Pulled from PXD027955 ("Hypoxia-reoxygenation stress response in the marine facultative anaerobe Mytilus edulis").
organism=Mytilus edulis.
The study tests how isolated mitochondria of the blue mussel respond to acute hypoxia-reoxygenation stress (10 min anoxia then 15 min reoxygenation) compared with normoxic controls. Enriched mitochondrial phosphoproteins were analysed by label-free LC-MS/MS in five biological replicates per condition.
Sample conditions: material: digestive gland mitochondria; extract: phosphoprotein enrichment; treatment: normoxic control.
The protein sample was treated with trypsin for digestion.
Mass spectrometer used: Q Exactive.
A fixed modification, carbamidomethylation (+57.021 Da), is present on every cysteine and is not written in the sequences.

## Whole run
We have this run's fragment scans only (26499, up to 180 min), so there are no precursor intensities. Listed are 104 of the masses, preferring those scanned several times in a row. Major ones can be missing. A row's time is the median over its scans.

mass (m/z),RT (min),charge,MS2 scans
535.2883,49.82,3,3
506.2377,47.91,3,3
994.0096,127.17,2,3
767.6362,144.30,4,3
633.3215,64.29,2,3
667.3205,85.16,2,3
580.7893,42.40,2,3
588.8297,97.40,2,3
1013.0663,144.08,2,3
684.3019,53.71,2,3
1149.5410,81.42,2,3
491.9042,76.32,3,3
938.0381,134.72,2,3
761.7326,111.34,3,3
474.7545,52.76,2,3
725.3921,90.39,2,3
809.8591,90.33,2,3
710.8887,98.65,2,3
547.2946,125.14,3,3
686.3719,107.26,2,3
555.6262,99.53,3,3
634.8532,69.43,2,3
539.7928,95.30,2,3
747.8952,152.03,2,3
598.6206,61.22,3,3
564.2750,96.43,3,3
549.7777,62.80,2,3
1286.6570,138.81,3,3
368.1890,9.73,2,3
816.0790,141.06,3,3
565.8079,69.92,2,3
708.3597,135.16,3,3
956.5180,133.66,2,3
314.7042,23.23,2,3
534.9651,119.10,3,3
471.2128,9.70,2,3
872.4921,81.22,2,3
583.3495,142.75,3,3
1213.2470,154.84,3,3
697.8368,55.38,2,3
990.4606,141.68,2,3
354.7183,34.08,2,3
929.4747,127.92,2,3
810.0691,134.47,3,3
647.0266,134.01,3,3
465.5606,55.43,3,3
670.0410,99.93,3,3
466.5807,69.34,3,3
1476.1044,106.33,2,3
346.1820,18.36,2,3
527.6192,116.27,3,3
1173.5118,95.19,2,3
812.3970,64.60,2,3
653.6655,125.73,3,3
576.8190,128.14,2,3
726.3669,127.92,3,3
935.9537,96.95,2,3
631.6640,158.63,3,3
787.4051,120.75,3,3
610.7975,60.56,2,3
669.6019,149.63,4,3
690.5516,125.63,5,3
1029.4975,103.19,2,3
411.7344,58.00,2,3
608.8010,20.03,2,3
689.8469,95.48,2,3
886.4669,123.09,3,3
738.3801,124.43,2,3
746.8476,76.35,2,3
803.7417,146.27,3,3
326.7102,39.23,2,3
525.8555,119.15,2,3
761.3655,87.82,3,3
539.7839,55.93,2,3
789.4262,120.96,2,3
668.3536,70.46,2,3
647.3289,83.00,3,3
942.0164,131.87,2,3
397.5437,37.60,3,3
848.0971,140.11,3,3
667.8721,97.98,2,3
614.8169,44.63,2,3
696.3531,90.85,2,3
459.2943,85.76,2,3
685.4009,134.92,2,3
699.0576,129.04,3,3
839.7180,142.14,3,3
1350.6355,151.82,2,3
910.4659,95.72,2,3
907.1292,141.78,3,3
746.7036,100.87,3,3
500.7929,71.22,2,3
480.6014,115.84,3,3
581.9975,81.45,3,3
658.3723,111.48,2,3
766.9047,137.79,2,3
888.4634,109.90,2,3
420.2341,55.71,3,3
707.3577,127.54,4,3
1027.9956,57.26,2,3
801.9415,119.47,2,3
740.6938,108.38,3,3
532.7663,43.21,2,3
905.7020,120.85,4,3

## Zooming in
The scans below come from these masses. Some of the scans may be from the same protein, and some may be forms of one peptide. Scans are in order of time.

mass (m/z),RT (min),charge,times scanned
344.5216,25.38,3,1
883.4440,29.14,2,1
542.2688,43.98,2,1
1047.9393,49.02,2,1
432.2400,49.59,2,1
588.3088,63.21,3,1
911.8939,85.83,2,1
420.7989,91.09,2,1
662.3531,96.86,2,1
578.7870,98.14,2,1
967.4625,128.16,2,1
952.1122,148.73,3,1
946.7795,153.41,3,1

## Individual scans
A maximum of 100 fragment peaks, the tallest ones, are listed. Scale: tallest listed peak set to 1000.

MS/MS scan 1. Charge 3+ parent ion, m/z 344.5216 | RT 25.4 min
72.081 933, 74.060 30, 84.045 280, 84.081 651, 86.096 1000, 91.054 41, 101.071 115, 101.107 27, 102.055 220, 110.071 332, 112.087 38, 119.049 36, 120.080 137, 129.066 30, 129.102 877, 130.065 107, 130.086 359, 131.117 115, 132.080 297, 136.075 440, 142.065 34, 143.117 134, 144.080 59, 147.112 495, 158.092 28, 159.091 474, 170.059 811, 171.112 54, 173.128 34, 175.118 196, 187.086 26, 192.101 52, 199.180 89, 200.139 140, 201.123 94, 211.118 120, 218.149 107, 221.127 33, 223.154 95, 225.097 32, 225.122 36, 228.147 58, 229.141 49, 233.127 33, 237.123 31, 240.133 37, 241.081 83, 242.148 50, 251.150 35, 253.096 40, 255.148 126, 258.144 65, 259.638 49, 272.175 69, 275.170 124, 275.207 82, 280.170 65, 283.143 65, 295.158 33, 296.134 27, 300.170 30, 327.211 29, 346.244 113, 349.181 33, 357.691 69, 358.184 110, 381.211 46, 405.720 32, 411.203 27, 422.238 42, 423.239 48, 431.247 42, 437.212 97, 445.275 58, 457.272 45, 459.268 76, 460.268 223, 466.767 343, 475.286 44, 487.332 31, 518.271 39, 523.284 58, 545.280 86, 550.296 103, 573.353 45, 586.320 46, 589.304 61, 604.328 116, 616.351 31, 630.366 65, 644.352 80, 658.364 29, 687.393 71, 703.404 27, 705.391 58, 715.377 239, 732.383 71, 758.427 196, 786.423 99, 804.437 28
Leading candidate: WLQEEAKK
Conf.: confident
Protein: Elongation factor Ts, mitochondrial (MEDL_53439, A0A8S3U5U0)
Assignments:
Imm-L/I: 86.10
y1-H2O: 129.10
Imm-K-NH3: 84.08
y1: 147.11
Imm-W: 159.09
y1-NH3: 130.09
Imm-E-H2O: 84.05
Imm-E: 102.06
y5: 604.33
Imm-Q: 101.07
y3: 346.24
y6-NH3²⁺: 358.18
y2: 275.21
y6: 732.38
a2: 272.18
y6-H2O²⁺: 357.69
y4-H2O²⁺: 229.14
y7²⁺: 423.24
y5-H2O: 586.32
y4-H2O: 457.27
y4: 475.29
b2: 300.17
y1²⁺: 74.06
Imm-K: 101.11
b3-NH3: 411.20
Probably mixed in: VARPYGLGAK (3+, m/z 344.54): b2 171.11, y2 218.15, y3 275.17, b3 327.21, y5 445.28, b6 644.35, y7 705.39

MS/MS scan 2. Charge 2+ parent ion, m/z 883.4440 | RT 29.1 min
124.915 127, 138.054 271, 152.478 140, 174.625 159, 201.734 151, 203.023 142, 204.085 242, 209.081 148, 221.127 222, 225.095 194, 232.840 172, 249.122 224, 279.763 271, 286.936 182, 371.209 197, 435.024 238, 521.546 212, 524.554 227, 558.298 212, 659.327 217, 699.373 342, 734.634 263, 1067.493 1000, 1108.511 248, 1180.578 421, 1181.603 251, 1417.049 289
Leading candidate: TFVTHLATVCHQHSK
Conf.: probable
Protein: Elongation factor Ts, mitochondrial (MEDL_53439, A0A8S3U5U0)
Assignments:
y9: 1067.49
y10: 1180.58
b6: 699.37
b2: 249.12
a2: 221.13
y11²⁺: 659.33
y3: 371.21

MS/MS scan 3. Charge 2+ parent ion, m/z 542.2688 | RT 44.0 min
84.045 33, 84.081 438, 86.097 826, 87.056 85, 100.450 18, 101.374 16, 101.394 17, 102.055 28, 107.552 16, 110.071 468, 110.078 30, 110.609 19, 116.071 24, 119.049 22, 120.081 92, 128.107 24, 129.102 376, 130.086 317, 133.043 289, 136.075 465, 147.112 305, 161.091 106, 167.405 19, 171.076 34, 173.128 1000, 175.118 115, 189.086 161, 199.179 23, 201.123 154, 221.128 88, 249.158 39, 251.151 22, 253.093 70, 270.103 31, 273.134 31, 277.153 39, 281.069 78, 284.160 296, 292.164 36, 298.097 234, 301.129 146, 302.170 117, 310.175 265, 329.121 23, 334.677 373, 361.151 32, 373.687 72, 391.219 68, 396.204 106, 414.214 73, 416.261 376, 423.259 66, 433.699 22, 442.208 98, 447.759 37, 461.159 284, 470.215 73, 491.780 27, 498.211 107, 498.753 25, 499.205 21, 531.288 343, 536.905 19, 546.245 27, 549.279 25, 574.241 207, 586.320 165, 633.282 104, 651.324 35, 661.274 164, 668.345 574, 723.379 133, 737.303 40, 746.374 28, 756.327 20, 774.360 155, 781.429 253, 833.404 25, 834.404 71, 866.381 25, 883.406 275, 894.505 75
Leading candidate: SLCHYLYK
Conf.: confident
Protein: TNFSF10 (MEDL_3071, A0A8S3PV99)
Assignments:
a2: 173.13
Imm-L/I: 86.10
Imm-H: 110.07
Imm-Y: 136.08
Imm-K-NH3: 84.08
y1-H2O: 129.10
y1-NH3: 130.09
y1: 147.11
Imm-C(cam): 133.04
int. CHY: 461.16
y6: 883.41
y2: 310.18
int. CH: 298.10
int. LCHY: 574.24
y4: 586.32
b5: 661.27
b6: 774.36
b2: 201.12
int. HY: 301.13
y5: 723.38
b4: 498.21
a5: 633.28
y6²⁺: 442.21
a4: 470.22
int. HYL: 414.21
y3: 423.26
int. YL-CO: 249.16
int. YL: 277.15
y2-H2O: 292.16
b3: 361.15
int. HY-CO: 273.13
int. CH-CO: 270.10
y7²⁺: 498.75
y6-NH3: 866.38
y6-NH3²⁺: 433.70
Probably mixed in: TSLIHDGLAR (2+, m/z 541.80): y1 175.12, b2 189.09, b3 302.17, y4 416.26, y5 531.29, y6 668.35, y7 781.43

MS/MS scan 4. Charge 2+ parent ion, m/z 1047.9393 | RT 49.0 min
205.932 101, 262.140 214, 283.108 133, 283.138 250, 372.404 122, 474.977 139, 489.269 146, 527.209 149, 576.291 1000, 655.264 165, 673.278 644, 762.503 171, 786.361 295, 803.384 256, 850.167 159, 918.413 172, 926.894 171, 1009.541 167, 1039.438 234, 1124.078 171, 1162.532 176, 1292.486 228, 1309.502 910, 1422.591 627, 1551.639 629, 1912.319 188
Leading candidate: DENGKEICCADEGQNLDK
Conf.: probable
Protein: a variant or close relative of TNFSF10 (MEDL_3071, A0A8S3PV99)
Assignments:
y11: 1309.50
b6: 673.28
y13: 1551.64
y12: 1422.59
b7: 786.36
y7: 803.38
precursor-NH3²⁺: 1039.44
b11: 1292.49
y2: 262.14
y8: 918.41
y11²⁺: 655.26
b5-NH3: 527.21
y4: 489.27

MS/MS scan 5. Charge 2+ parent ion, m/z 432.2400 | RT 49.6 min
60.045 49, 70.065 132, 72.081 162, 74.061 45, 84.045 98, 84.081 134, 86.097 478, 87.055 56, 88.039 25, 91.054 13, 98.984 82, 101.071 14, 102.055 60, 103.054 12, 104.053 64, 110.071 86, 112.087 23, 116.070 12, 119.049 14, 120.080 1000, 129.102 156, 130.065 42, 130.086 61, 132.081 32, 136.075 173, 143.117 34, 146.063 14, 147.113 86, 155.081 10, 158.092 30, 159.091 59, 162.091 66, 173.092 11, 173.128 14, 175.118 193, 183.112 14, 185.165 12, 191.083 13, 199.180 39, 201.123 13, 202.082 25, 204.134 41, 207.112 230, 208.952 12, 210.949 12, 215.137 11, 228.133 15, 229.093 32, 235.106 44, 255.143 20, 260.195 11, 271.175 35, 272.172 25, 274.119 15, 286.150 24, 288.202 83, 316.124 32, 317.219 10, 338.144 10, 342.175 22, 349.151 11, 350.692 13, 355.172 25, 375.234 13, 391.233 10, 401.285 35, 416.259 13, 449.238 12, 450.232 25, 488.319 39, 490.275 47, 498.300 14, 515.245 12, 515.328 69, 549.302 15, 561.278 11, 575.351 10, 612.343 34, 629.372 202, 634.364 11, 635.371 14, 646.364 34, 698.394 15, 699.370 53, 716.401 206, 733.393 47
Leading candidate: FSNNILR
Conf.: probable
Protein: Elongation factor Ts, mitochondrial (MEDL_53439, A0A8S3U5U0)
Assignments:
Imm-F: 120.08
Imm-L/I: 86.10
a2: 207.11
y6: 716.40
y5: 629.37
y1: 175.12
y2: 288.20
y4: 515.33
Imm-N: 87.06
y6-NH3: 699.37
Imm-S: 60.05
b2: 235.11
y2-NH3: 271.18
y3: 401.29
y5-NH3: 612.34
int. NN: 229.09
int. SNN: 316.12
y1-NH3: 158.09
int. SN: 202.08
Imm-R-NH3: 112.09
int. NNI: 342.18
y6-H2O: 698.39
int. NI: 228.13
y4-NH3: 498.30
b3: 349.15

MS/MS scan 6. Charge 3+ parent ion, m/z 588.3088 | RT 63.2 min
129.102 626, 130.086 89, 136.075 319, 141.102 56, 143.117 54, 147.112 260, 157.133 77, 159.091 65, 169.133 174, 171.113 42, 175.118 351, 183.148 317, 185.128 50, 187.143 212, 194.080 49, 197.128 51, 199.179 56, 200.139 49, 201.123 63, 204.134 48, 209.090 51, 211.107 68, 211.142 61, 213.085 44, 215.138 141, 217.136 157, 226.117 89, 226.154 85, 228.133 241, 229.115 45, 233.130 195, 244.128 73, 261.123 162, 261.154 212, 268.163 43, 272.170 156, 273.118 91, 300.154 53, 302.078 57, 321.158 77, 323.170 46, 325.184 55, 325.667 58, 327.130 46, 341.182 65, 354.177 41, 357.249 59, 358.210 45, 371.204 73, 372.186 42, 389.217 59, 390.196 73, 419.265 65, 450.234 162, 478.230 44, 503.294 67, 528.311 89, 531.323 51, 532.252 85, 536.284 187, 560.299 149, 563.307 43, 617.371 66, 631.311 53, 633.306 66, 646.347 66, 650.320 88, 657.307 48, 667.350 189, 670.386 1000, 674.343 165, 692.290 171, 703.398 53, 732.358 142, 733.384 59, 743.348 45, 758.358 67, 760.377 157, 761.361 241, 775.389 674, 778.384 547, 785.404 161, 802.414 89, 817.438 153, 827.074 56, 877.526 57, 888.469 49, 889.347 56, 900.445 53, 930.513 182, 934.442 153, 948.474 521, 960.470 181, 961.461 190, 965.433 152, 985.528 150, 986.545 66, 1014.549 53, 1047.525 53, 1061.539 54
Leading candidate: KPYFNQPITNGLENK
Conf.: confident
Protein: Elongation factor Ts, mitochondrial (MEDL_53439, A0A8S3U5U0)
Assignments:
y7: 775.39
y1-H2O: 129.10
b6: 778.38
Imm-Y: 136.08
y1: 147.11
b6-NH3: 761.36
y2: 261.15
b4: 536.28
y6: 674.34
b6-H2O: 760.38
y9: 985.53
y5: 560.30
int. TNG: 273.12
y1-NH3: 130.09
b5: 650.32
b2: 226.15
b3-H2O: 371.20
y3: 390.20
y2-NH3: 244.13
y7-NH3: 758.36
b5-NH3: 633.31
b3: 389.22
b5²⁺: 325.67
int. GLE: 300.15
y8: 888.47
b3-NH3: 372.19

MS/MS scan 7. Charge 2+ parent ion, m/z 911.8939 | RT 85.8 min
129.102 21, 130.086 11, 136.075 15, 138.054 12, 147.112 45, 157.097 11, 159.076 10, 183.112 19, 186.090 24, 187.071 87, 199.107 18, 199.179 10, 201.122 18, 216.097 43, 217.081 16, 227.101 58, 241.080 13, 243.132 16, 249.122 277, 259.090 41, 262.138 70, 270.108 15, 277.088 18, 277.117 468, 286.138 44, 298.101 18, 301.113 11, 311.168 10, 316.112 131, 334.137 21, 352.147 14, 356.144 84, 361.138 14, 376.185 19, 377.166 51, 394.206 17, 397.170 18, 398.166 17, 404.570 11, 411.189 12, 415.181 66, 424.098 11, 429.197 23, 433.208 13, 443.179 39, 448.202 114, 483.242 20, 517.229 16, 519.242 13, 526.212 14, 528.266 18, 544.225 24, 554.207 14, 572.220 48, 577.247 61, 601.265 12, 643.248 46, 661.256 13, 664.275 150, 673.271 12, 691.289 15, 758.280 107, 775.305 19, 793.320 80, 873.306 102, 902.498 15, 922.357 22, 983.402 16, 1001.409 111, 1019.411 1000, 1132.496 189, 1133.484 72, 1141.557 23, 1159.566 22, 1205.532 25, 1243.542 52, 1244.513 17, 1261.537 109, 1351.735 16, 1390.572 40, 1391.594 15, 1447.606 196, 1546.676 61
Leading candidate: FEVGEELPEESEADDK
Conf.: confident
Protein: Elongation factor Ts, mitochondrial (MEDL_53439, A0A8S3U5U0)
Assignments:
y9: 1019.41
b2: 277.12
a2: 249.12
y13: 1447.61
y10: 1132.50
y6: 664.28
int. GEE: 316.11
y4: 448.20
y9-H2O: 1001.41
y11: 1261.54
int. GE: 187.07
int. PEE: 356.14
y7: 793.32
y2: 262.14
int. EVGE: 415.18
y5: 577.25
y14: 1546.68
int. PE: 227.10
y11-H2O: 1243.54
y3: 377.17
int. PEESE: 572.22
y1: 147.11
int. EVG: 286.14
int. EE: 259.09
y12: 1390.57
int. GEEL: 429.20
y8: 922.36
y1-H2O: 129.10
y7-H2O: 775.31
b3: 376.19
int. PE-CO: 199.11
int. GEE-H2O: 298.10
y11-NH3: 1244.51
int. ES: 217.08
int. EL: 243.13
b6: 691.29
b4: 433.21
int. EE-H2O: 241.08
b6-H2O: 673.27
int. VG: 157.10
y1-NH3: 130.09
int. GE-CO: 159.08

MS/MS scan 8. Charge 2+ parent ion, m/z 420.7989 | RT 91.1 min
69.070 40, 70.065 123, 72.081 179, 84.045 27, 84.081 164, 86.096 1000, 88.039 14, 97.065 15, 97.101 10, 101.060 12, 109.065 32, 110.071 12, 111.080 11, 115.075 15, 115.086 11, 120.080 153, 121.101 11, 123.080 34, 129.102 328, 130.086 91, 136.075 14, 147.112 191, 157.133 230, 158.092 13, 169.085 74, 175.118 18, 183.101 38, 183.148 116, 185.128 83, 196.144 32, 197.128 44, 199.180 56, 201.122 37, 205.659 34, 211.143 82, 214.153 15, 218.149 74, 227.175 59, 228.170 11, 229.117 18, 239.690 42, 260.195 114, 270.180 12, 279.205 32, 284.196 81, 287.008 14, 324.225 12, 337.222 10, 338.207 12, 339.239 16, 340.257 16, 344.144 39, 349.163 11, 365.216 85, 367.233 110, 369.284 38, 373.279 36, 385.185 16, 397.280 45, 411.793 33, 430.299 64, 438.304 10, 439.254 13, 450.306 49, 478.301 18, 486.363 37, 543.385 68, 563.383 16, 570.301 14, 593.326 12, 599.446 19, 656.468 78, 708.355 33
Leading candidate: ALLIGIIK
Conf.: probable
Competing matches: QLLLILK [unlikely]
More than one sequence is compatible with the scan.
Protein: PIK3AP1 (MEDL_34149, A0A8S3SKH3)
Assignments, assuming the first:
Imm-L/I: 86.10
y1-H2O: 129.10
a2: 157.13
y1: 147.11
Imm-K-NH3: 84.08
y2: 260.20
y1-NH3: 130.09
b2: 185.13
int. LIG: 284.20
y6: 656.47
y5: 543.39
y4: 430.30
int. LL: 227.18
int. LL-CO: 199.18
b5-H2O: 450.31
int. LLIG: 397.28
y3: 373.28
precursor-H2O²⁺: 411.79
int. LLI: 340.26
b6-H2O: 563.38

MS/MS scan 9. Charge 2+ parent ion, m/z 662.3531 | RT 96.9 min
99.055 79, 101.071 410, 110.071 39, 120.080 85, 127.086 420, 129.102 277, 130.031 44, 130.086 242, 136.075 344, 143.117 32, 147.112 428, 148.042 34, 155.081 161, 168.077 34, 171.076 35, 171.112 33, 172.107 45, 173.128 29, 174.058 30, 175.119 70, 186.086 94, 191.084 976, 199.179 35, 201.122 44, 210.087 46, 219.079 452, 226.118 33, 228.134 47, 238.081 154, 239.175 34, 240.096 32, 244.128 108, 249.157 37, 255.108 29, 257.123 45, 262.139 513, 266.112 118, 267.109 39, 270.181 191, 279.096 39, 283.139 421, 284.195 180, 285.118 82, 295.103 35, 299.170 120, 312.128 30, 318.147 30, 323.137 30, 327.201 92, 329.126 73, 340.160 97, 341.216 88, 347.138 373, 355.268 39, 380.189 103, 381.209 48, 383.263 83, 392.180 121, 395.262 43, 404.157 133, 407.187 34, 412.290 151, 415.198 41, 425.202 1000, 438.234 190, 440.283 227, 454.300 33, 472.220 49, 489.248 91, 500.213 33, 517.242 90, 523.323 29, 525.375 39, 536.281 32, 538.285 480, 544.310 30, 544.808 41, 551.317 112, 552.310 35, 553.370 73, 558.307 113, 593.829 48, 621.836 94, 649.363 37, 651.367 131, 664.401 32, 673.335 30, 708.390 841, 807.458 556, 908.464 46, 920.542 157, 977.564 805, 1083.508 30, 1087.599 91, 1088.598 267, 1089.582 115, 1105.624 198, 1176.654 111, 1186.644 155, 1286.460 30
Leading candidate: M[Oxidation]AQGLVGLIYDK
Conf.: confident
Protein: Elongation factor Ts, mitochondrial (MEDL_53439, A0A8S3U5U0)
Assignments:
y3: 425.20
a2: 191.08
y6: 708.39
y9: 977.56
y7: 807.46
y2: 262.14
y4: 538.29
b2: 219.08
y1: 147.11
b3-CH4SO: 283.14
Imm-Q: 101.07
b3: 347.14
Imm-Y: 136.08
y1-H2O: 129.10
y10-NH3: 1088.60
y1-NH3: 130.09
y10: 1105.62
int. GLV: 270.18
int. GLI: 284.20
b2-CH4SO: 155.08
y8: 920.54
b4: 404.16
y5: 651.37
int. IYD: 392.18
int. QGL: 299.17
y11: 1176.65
y2-H2O: 244.13
b4-CH4SO: 340.16
int. QG: 186.09
int. GLVG: 327.20
a5: 489.25
b5: 517.24
int. LVGL: 383.26
b3-H2O: 329.13
int. AQG: 257.12
int. YD: 279.10
b6-CH4SO: 552.31
y3-H2O: 407.19
b5-NH3: 500.21
int. GL: 171.11
int. GL-CO: 143.12
y10-H2O²⁺: 544.31
b7: 673.34

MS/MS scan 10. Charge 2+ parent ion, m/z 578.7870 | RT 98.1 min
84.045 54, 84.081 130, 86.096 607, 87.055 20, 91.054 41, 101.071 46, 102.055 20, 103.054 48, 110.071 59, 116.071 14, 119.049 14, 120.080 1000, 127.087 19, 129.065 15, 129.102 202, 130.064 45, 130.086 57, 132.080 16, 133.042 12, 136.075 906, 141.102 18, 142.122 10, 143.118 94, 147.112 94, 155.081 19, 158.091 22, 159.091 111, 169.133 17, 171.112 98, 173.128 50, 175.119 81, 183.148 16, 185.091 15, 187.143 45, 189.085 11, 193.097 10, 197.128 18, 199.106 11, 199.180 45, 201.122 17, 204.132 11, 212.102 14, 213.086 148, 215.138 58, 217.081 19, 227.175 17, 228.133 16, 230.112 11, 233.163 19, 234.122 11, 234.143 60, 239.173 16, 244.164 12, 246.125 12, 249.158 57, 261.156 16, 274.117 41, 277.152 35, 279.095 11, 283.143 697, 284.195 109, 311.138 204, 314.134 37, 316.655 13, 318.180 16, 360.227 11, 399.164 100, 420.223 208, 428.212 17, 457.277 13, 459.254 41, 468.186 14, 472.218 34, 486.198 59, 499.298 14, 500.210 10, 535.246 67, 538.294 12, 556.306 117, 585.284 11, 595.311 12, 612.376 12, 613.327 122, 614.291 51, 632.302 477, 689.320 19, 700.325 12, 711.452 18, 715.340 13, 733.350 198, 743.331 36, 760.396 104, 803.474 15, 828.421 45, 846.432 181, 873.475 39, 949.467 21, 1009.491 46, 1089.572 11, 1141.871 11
Leading candidate: FYLTPDWSK
Conf.: confident
Protein: Elongation factor Ts, mitochondrial (MEDL_53439, A0A8S3U5U0)
Assignments:
Imm-F: 120.08
Imm-Y: 136.08
a2: 283.14
Imm-L/I: 86.10
y5: 632.30
y3: 420.22
b2: 311.14
y1-H2O: 129.10
y6: 733.35
y7: 846.43
int. PD: 213.09
Imm-K-NH3: 84.08
Imm-W: 159.09
int. PDW: 399.16
int. TP-CO: 171.11
y1: 147.11
y4: 535.25
y2: 234.14
int. PDWS: 486.20
int. LT: 215.14
y1-NH3: 130.09
int. YL-CO: 249.16
y5-H2O: 614.29
y8: 1009.49
int. LT-CO: 187.14
y7-H2O: 828.42
int. WS: 274.12
int. TPD: 314.13
int. YL: 277.15
int. LT-H2O: 197.13
int. PD-CO: 185.09
y5²⁺: 316.66
y6-H2O: 715.34
int. TP: 199.11
int. TPDW: 500.21

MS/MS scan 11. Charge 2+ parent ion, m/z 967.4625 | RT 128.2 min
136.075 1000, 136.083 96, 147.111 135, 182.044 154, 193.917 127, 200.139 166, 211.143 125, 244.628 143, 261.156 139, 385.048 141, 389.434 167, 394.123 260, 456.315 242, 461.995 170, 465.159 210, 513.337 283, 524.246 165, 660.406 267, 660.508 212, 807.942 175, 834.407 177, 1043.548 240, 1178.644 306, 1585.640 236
Leading candidate: YDDAYQYQNIFGPLVK
Conf.: probable
Protein: Regulator of nonsense transcripts 1,ATP-dependent helicase upf1,Regulator of nonsense transcripts 1,ATP-dependent helicase NAM7,Regulator of nonsense transcripts 1 homolog (MEDL_24195, A0A8S3RLT5)
Assignments:
Imm-Y: 136.08
y10: 1178.64
y5: 513.34
y6: 660.41
b3: 394.12
y4: 456.32
b4: 465.16
int. IF: 261.16
y1: 147.11
int. PL: 211.14

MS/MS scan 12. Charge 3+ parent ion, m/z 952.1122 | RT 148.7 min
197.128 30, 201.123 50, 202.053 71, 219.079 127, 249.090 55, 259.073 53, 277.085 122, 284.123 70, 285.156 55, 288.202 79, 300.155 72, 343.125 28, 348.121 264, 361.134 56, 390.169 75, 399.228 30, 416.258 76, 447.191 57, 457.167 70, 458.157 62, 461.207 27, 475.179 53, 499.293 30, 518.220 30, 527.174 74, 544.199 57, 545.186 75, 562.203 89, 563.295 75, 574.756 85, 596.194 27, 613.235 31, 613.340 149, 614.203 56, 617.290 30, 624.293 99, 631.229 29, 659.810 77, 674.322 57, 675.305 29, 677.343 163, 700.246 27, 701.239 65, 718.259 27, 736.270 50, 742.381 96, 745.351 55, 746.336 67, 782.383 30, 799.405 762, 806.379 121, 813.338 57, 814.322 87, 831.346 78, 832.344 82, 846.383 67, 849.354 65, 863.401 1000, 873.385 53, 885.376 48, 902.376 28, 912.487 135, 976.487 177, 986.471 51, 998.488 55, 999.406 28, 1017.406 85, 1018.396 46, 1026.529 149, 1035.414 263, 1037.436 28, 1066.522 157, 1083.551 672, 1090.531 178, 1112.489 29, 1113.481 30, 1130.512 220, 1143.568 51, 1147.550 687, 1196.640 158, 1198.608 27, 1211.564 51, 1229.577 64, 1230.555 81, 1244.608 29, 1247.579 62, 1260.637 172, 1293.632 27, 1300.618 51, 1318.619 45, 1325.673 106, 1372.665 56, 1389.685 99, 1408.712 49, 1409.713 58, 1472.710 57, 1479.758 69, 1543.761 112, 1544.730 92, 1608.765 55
Leading candidate: SGTDNSSSIADLVAM[Oxidation]EIGNIGENM[Oxidation]QLR
Conf.: confident
Protein: Elongation factor Ts, mitochondrial (MEDL_53439, A0A8S3U5U0)
Assignments:
y7: 863.40
y7-CH4SO: 799.41
y10: 1147.55
y10-CH4SO: 1083.55
int. AM[Oxidation]E: 348.12
b11: 1035.41
b12-H2O: 1130.51
y9: 1090.53
y8: 976.49
y11: 1260.64
y5: 677.34
y11-CH4SO: 1196.64
y5-CH4SO: 613.34
y9-CH4SO: 1026.53
y8-CH4SO: 912.49
int. AM[Oxidation]: 219.08
int. M[Oxidation]E: 277.09
y6: 806.38
y12-CH4SO: 1325.67
y12: 1389.69
y6-CH4SO: 742.38
b6: 562.20
b11-H2O: 1017.41
b9-NH3: 832.34
b13-NH3: 1230.56
y2: 288.20
b9-H2O: 831.35
y3: 416.26
int. M[Oxidation]EI: 390.17
y4: 563.30
b6-NH3: 545.19
int. IAD: 300.16
b5-H2O: 457.17
y7-NH3: 846.38
b9: 849.35
b13-H2O: 1229.58
b5-NH3: 458.16
b13: 1247.58
b6-H2O: 544.20
int. VAM[Oxidation]E: 447.19
y13-CH4SO: 1472.71
y12-NH3: 1372.67
b4: 361.13
int. IGN: 285.16
int. M[Oxidation]E-CO: 249.09
b5: 475.18
int. M[Oxidation]E-H2O: 259.07
b14-H2O: 1300.62
int. SI: 201.12
b8: 736.27
b11-NH3: 1018.40
b14: 1318.62
y3-NH3: 399.23
b7-H2O: 631.23
b10-H2O: 902.38
b4-H2O: 343.13
b8-H2O: 718.26
int. AM[Oxidation]EI: 461.21

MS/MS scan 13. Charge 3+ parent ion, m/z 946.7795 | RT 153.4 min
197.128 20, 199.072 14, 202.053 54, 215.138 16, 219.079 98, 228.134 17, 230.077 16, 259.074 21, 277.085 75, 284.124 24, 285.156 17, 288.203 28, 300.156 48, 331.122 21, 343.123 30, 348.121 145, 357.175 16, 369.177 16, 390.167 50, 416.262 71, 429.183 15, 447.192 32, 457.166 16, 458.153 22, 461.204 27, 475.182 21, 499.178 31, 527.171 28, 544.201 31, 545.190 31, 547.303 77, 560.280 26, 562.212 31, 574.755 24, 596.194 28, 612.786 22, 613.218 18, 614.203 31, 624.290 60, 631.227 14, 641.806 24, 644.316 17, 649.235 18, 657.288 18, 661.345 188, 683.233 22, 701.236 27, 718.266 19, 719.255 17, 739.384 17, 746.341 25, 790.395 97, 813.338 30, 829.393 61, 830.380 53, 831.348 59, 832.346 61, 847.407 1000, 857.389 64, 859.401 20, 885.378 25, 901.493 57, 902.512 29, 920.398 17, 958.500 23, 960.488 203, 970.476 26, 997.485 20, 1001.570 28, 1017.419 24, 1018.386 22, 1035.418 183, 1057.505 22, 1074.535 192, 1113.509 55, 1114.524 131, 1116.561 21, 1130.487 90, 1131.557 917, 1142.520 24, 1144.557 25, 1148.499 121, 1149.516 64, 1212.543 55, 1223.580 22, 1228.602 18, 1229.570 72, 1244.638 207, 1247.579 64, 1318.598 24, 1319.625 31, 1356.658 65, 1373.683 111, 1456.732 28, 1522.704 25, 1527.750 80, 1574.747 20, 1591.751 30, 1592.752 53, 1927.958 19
Against scan 12, this peptide measures about 16.00 Da lighter. Shared peaks include that scan's b5, b6, b11, b13, b14, y2 and y3. Shifted by that mass: that scan's y4 to 547.30, y5 to 661.35, y6 to 790.40, y7 to 847.41, y8 to 960.49.
Leading candidate: SGTDNSSSIADLVAM[Oxidation]EIGNIGENMQLR
Conf.: confident
Protein: Elongation factor Ts, mitochondrial (MEDL_53439, A0A8S3U5U0)
Assignments:
y7: 847.41
y10: 1131.56
y11: 1244.64
y8: 960.49
y9: 1074.54
y5: 661.35
b11: 1035.42
int. AM[Oxidation]E: 348.12
y10-NH3: 1114.52
b12: 1148.50
y12: 1373.68
int. AM[Oxidation]: 219.08
y6: 790.40
b12-H2O: 1130.49
y14-CH4SO: 1527.75
y4: 547.30
int. M[Oxidation]E: 277.09
b13-H2O: 1229.57
y3: 416.26
y12-NH3: 1356.66
b13: 1247.58
y7-H2O: 829.39
b9-NH3: 832.35
b9-H2O: 831.35
y7-NH3: 830.38
y14 13C: 1592.75
int. M[Oxidation]EI: 390.17
int. IAD: 300.16
int. VAM[Oxidation]E: 447.19
b6: 562.21
b6-NH3: 545.19
b6-H2O: 544.20
y14: 1591.75
b4-H2O: 343.12
y2: 288.20
int. AM[Oxidation]EI: 461.20
b11-H2O: 1017.42
b14: 1318.60
b11-NH3: 1018.39
b5-NH3: 458.15
y9-NH3: 1057.51
b5: 475.18
int. TDN: 331.12
int. M[Oxidation]E-H2O: 259.07
y14-NH3: 1574.75
b8-H2O: 718.27
b7: 649.24
int. IGN: 285.16
y5-NH3: 644.32
b10: 920.40
b8-NH3: 719.26
int. NI: 228.13
b5-H2O: 457.17
int. DN: 230.08
b7-H2O: 631.23

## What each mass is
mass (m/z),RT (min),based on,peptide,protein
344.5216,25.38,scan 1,WLQEEAKK,"Elongation factor Ts, mitochondrial (A0A8S3U5U0)"
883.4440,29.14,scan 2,TFVTHLATVCHQHSK,"Elongation factor Ts, mitochondrial (A0A8S3U5U0)"
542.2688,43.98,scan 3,SLCHYLYK,TNFSF10 (A0A8S3PV99)
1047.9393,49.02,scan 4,DENGKEICCADEGQNLDK,a variant or close relative of TNFSF10 (A0A8S3PV99)
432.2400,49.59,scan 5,FSNNILR,"Elongation factor Ts, mitochondrial (A0A8S3U5U0)"
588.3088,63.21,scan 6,KPYFNQPITNGLENK,"Elongation factor Ts, mitochondrial (A0A8S3U5U0)"
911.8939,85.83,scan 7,FEVGEELPEESEADDK,"Elongation factor Ts, mitochondrial (A0A8S3U5U0)"
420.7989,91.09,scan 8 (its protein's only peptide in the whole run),ALLIGIIK,PIK3AP1 (A0A8S3SKH3) (rests on one peptide)
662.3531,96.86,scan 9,M[Oxidation]AQGLVGLIYDK,"Elongation factor Ts, mitochondrial (A0A8S3U5U0)"
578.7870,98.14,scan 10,FYLTPDWSK,"Elongation factor Ts, mitochondrial (A0A8S3U5U0)"
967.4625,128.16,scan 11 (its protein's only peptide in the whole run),YDDAYQYQNIFGPLVK,"Regulator of nonsense transcripts 1,ATP-dependent helicase upf1,Regulator of nonsense transcripts 1,ATP-dependent helicase NAM7,Regulator of nonsense transcripts 1 homolog (A0A8S3RLT5) (rests on one peptide)"
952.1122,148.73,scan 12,SGTDNSSSIADLVAM[Oxidation]EIGNIGENM[Oxidation]QLR,"Elongation factor Ts, mitochondrial (A0A8S3U5U0)"
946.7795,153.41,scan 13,SGTDNSSSIADLVAM[Oxidation]EIGNIGENMQLR,"Elongation factor Ts, mitochondrial (A0A8S3U5U0)"

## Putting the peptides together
- Scans 1, 2, 5, 6, 7, 9, 10, 12 and 13: 8 peptides of Elongation factor Ts, mitochondrial (MEDL_53439, A0A8S3U5U0). These scans cover residues 269-277, 311-317, 609-623, 672-679, 693-704, 727-741, 760-786 and 952-967 of its 972 residues.
- Scans 3 and 4: 2 peptides of TNFSF10 (MEDL_3071, A0A8S3PV99) or of its close relatives.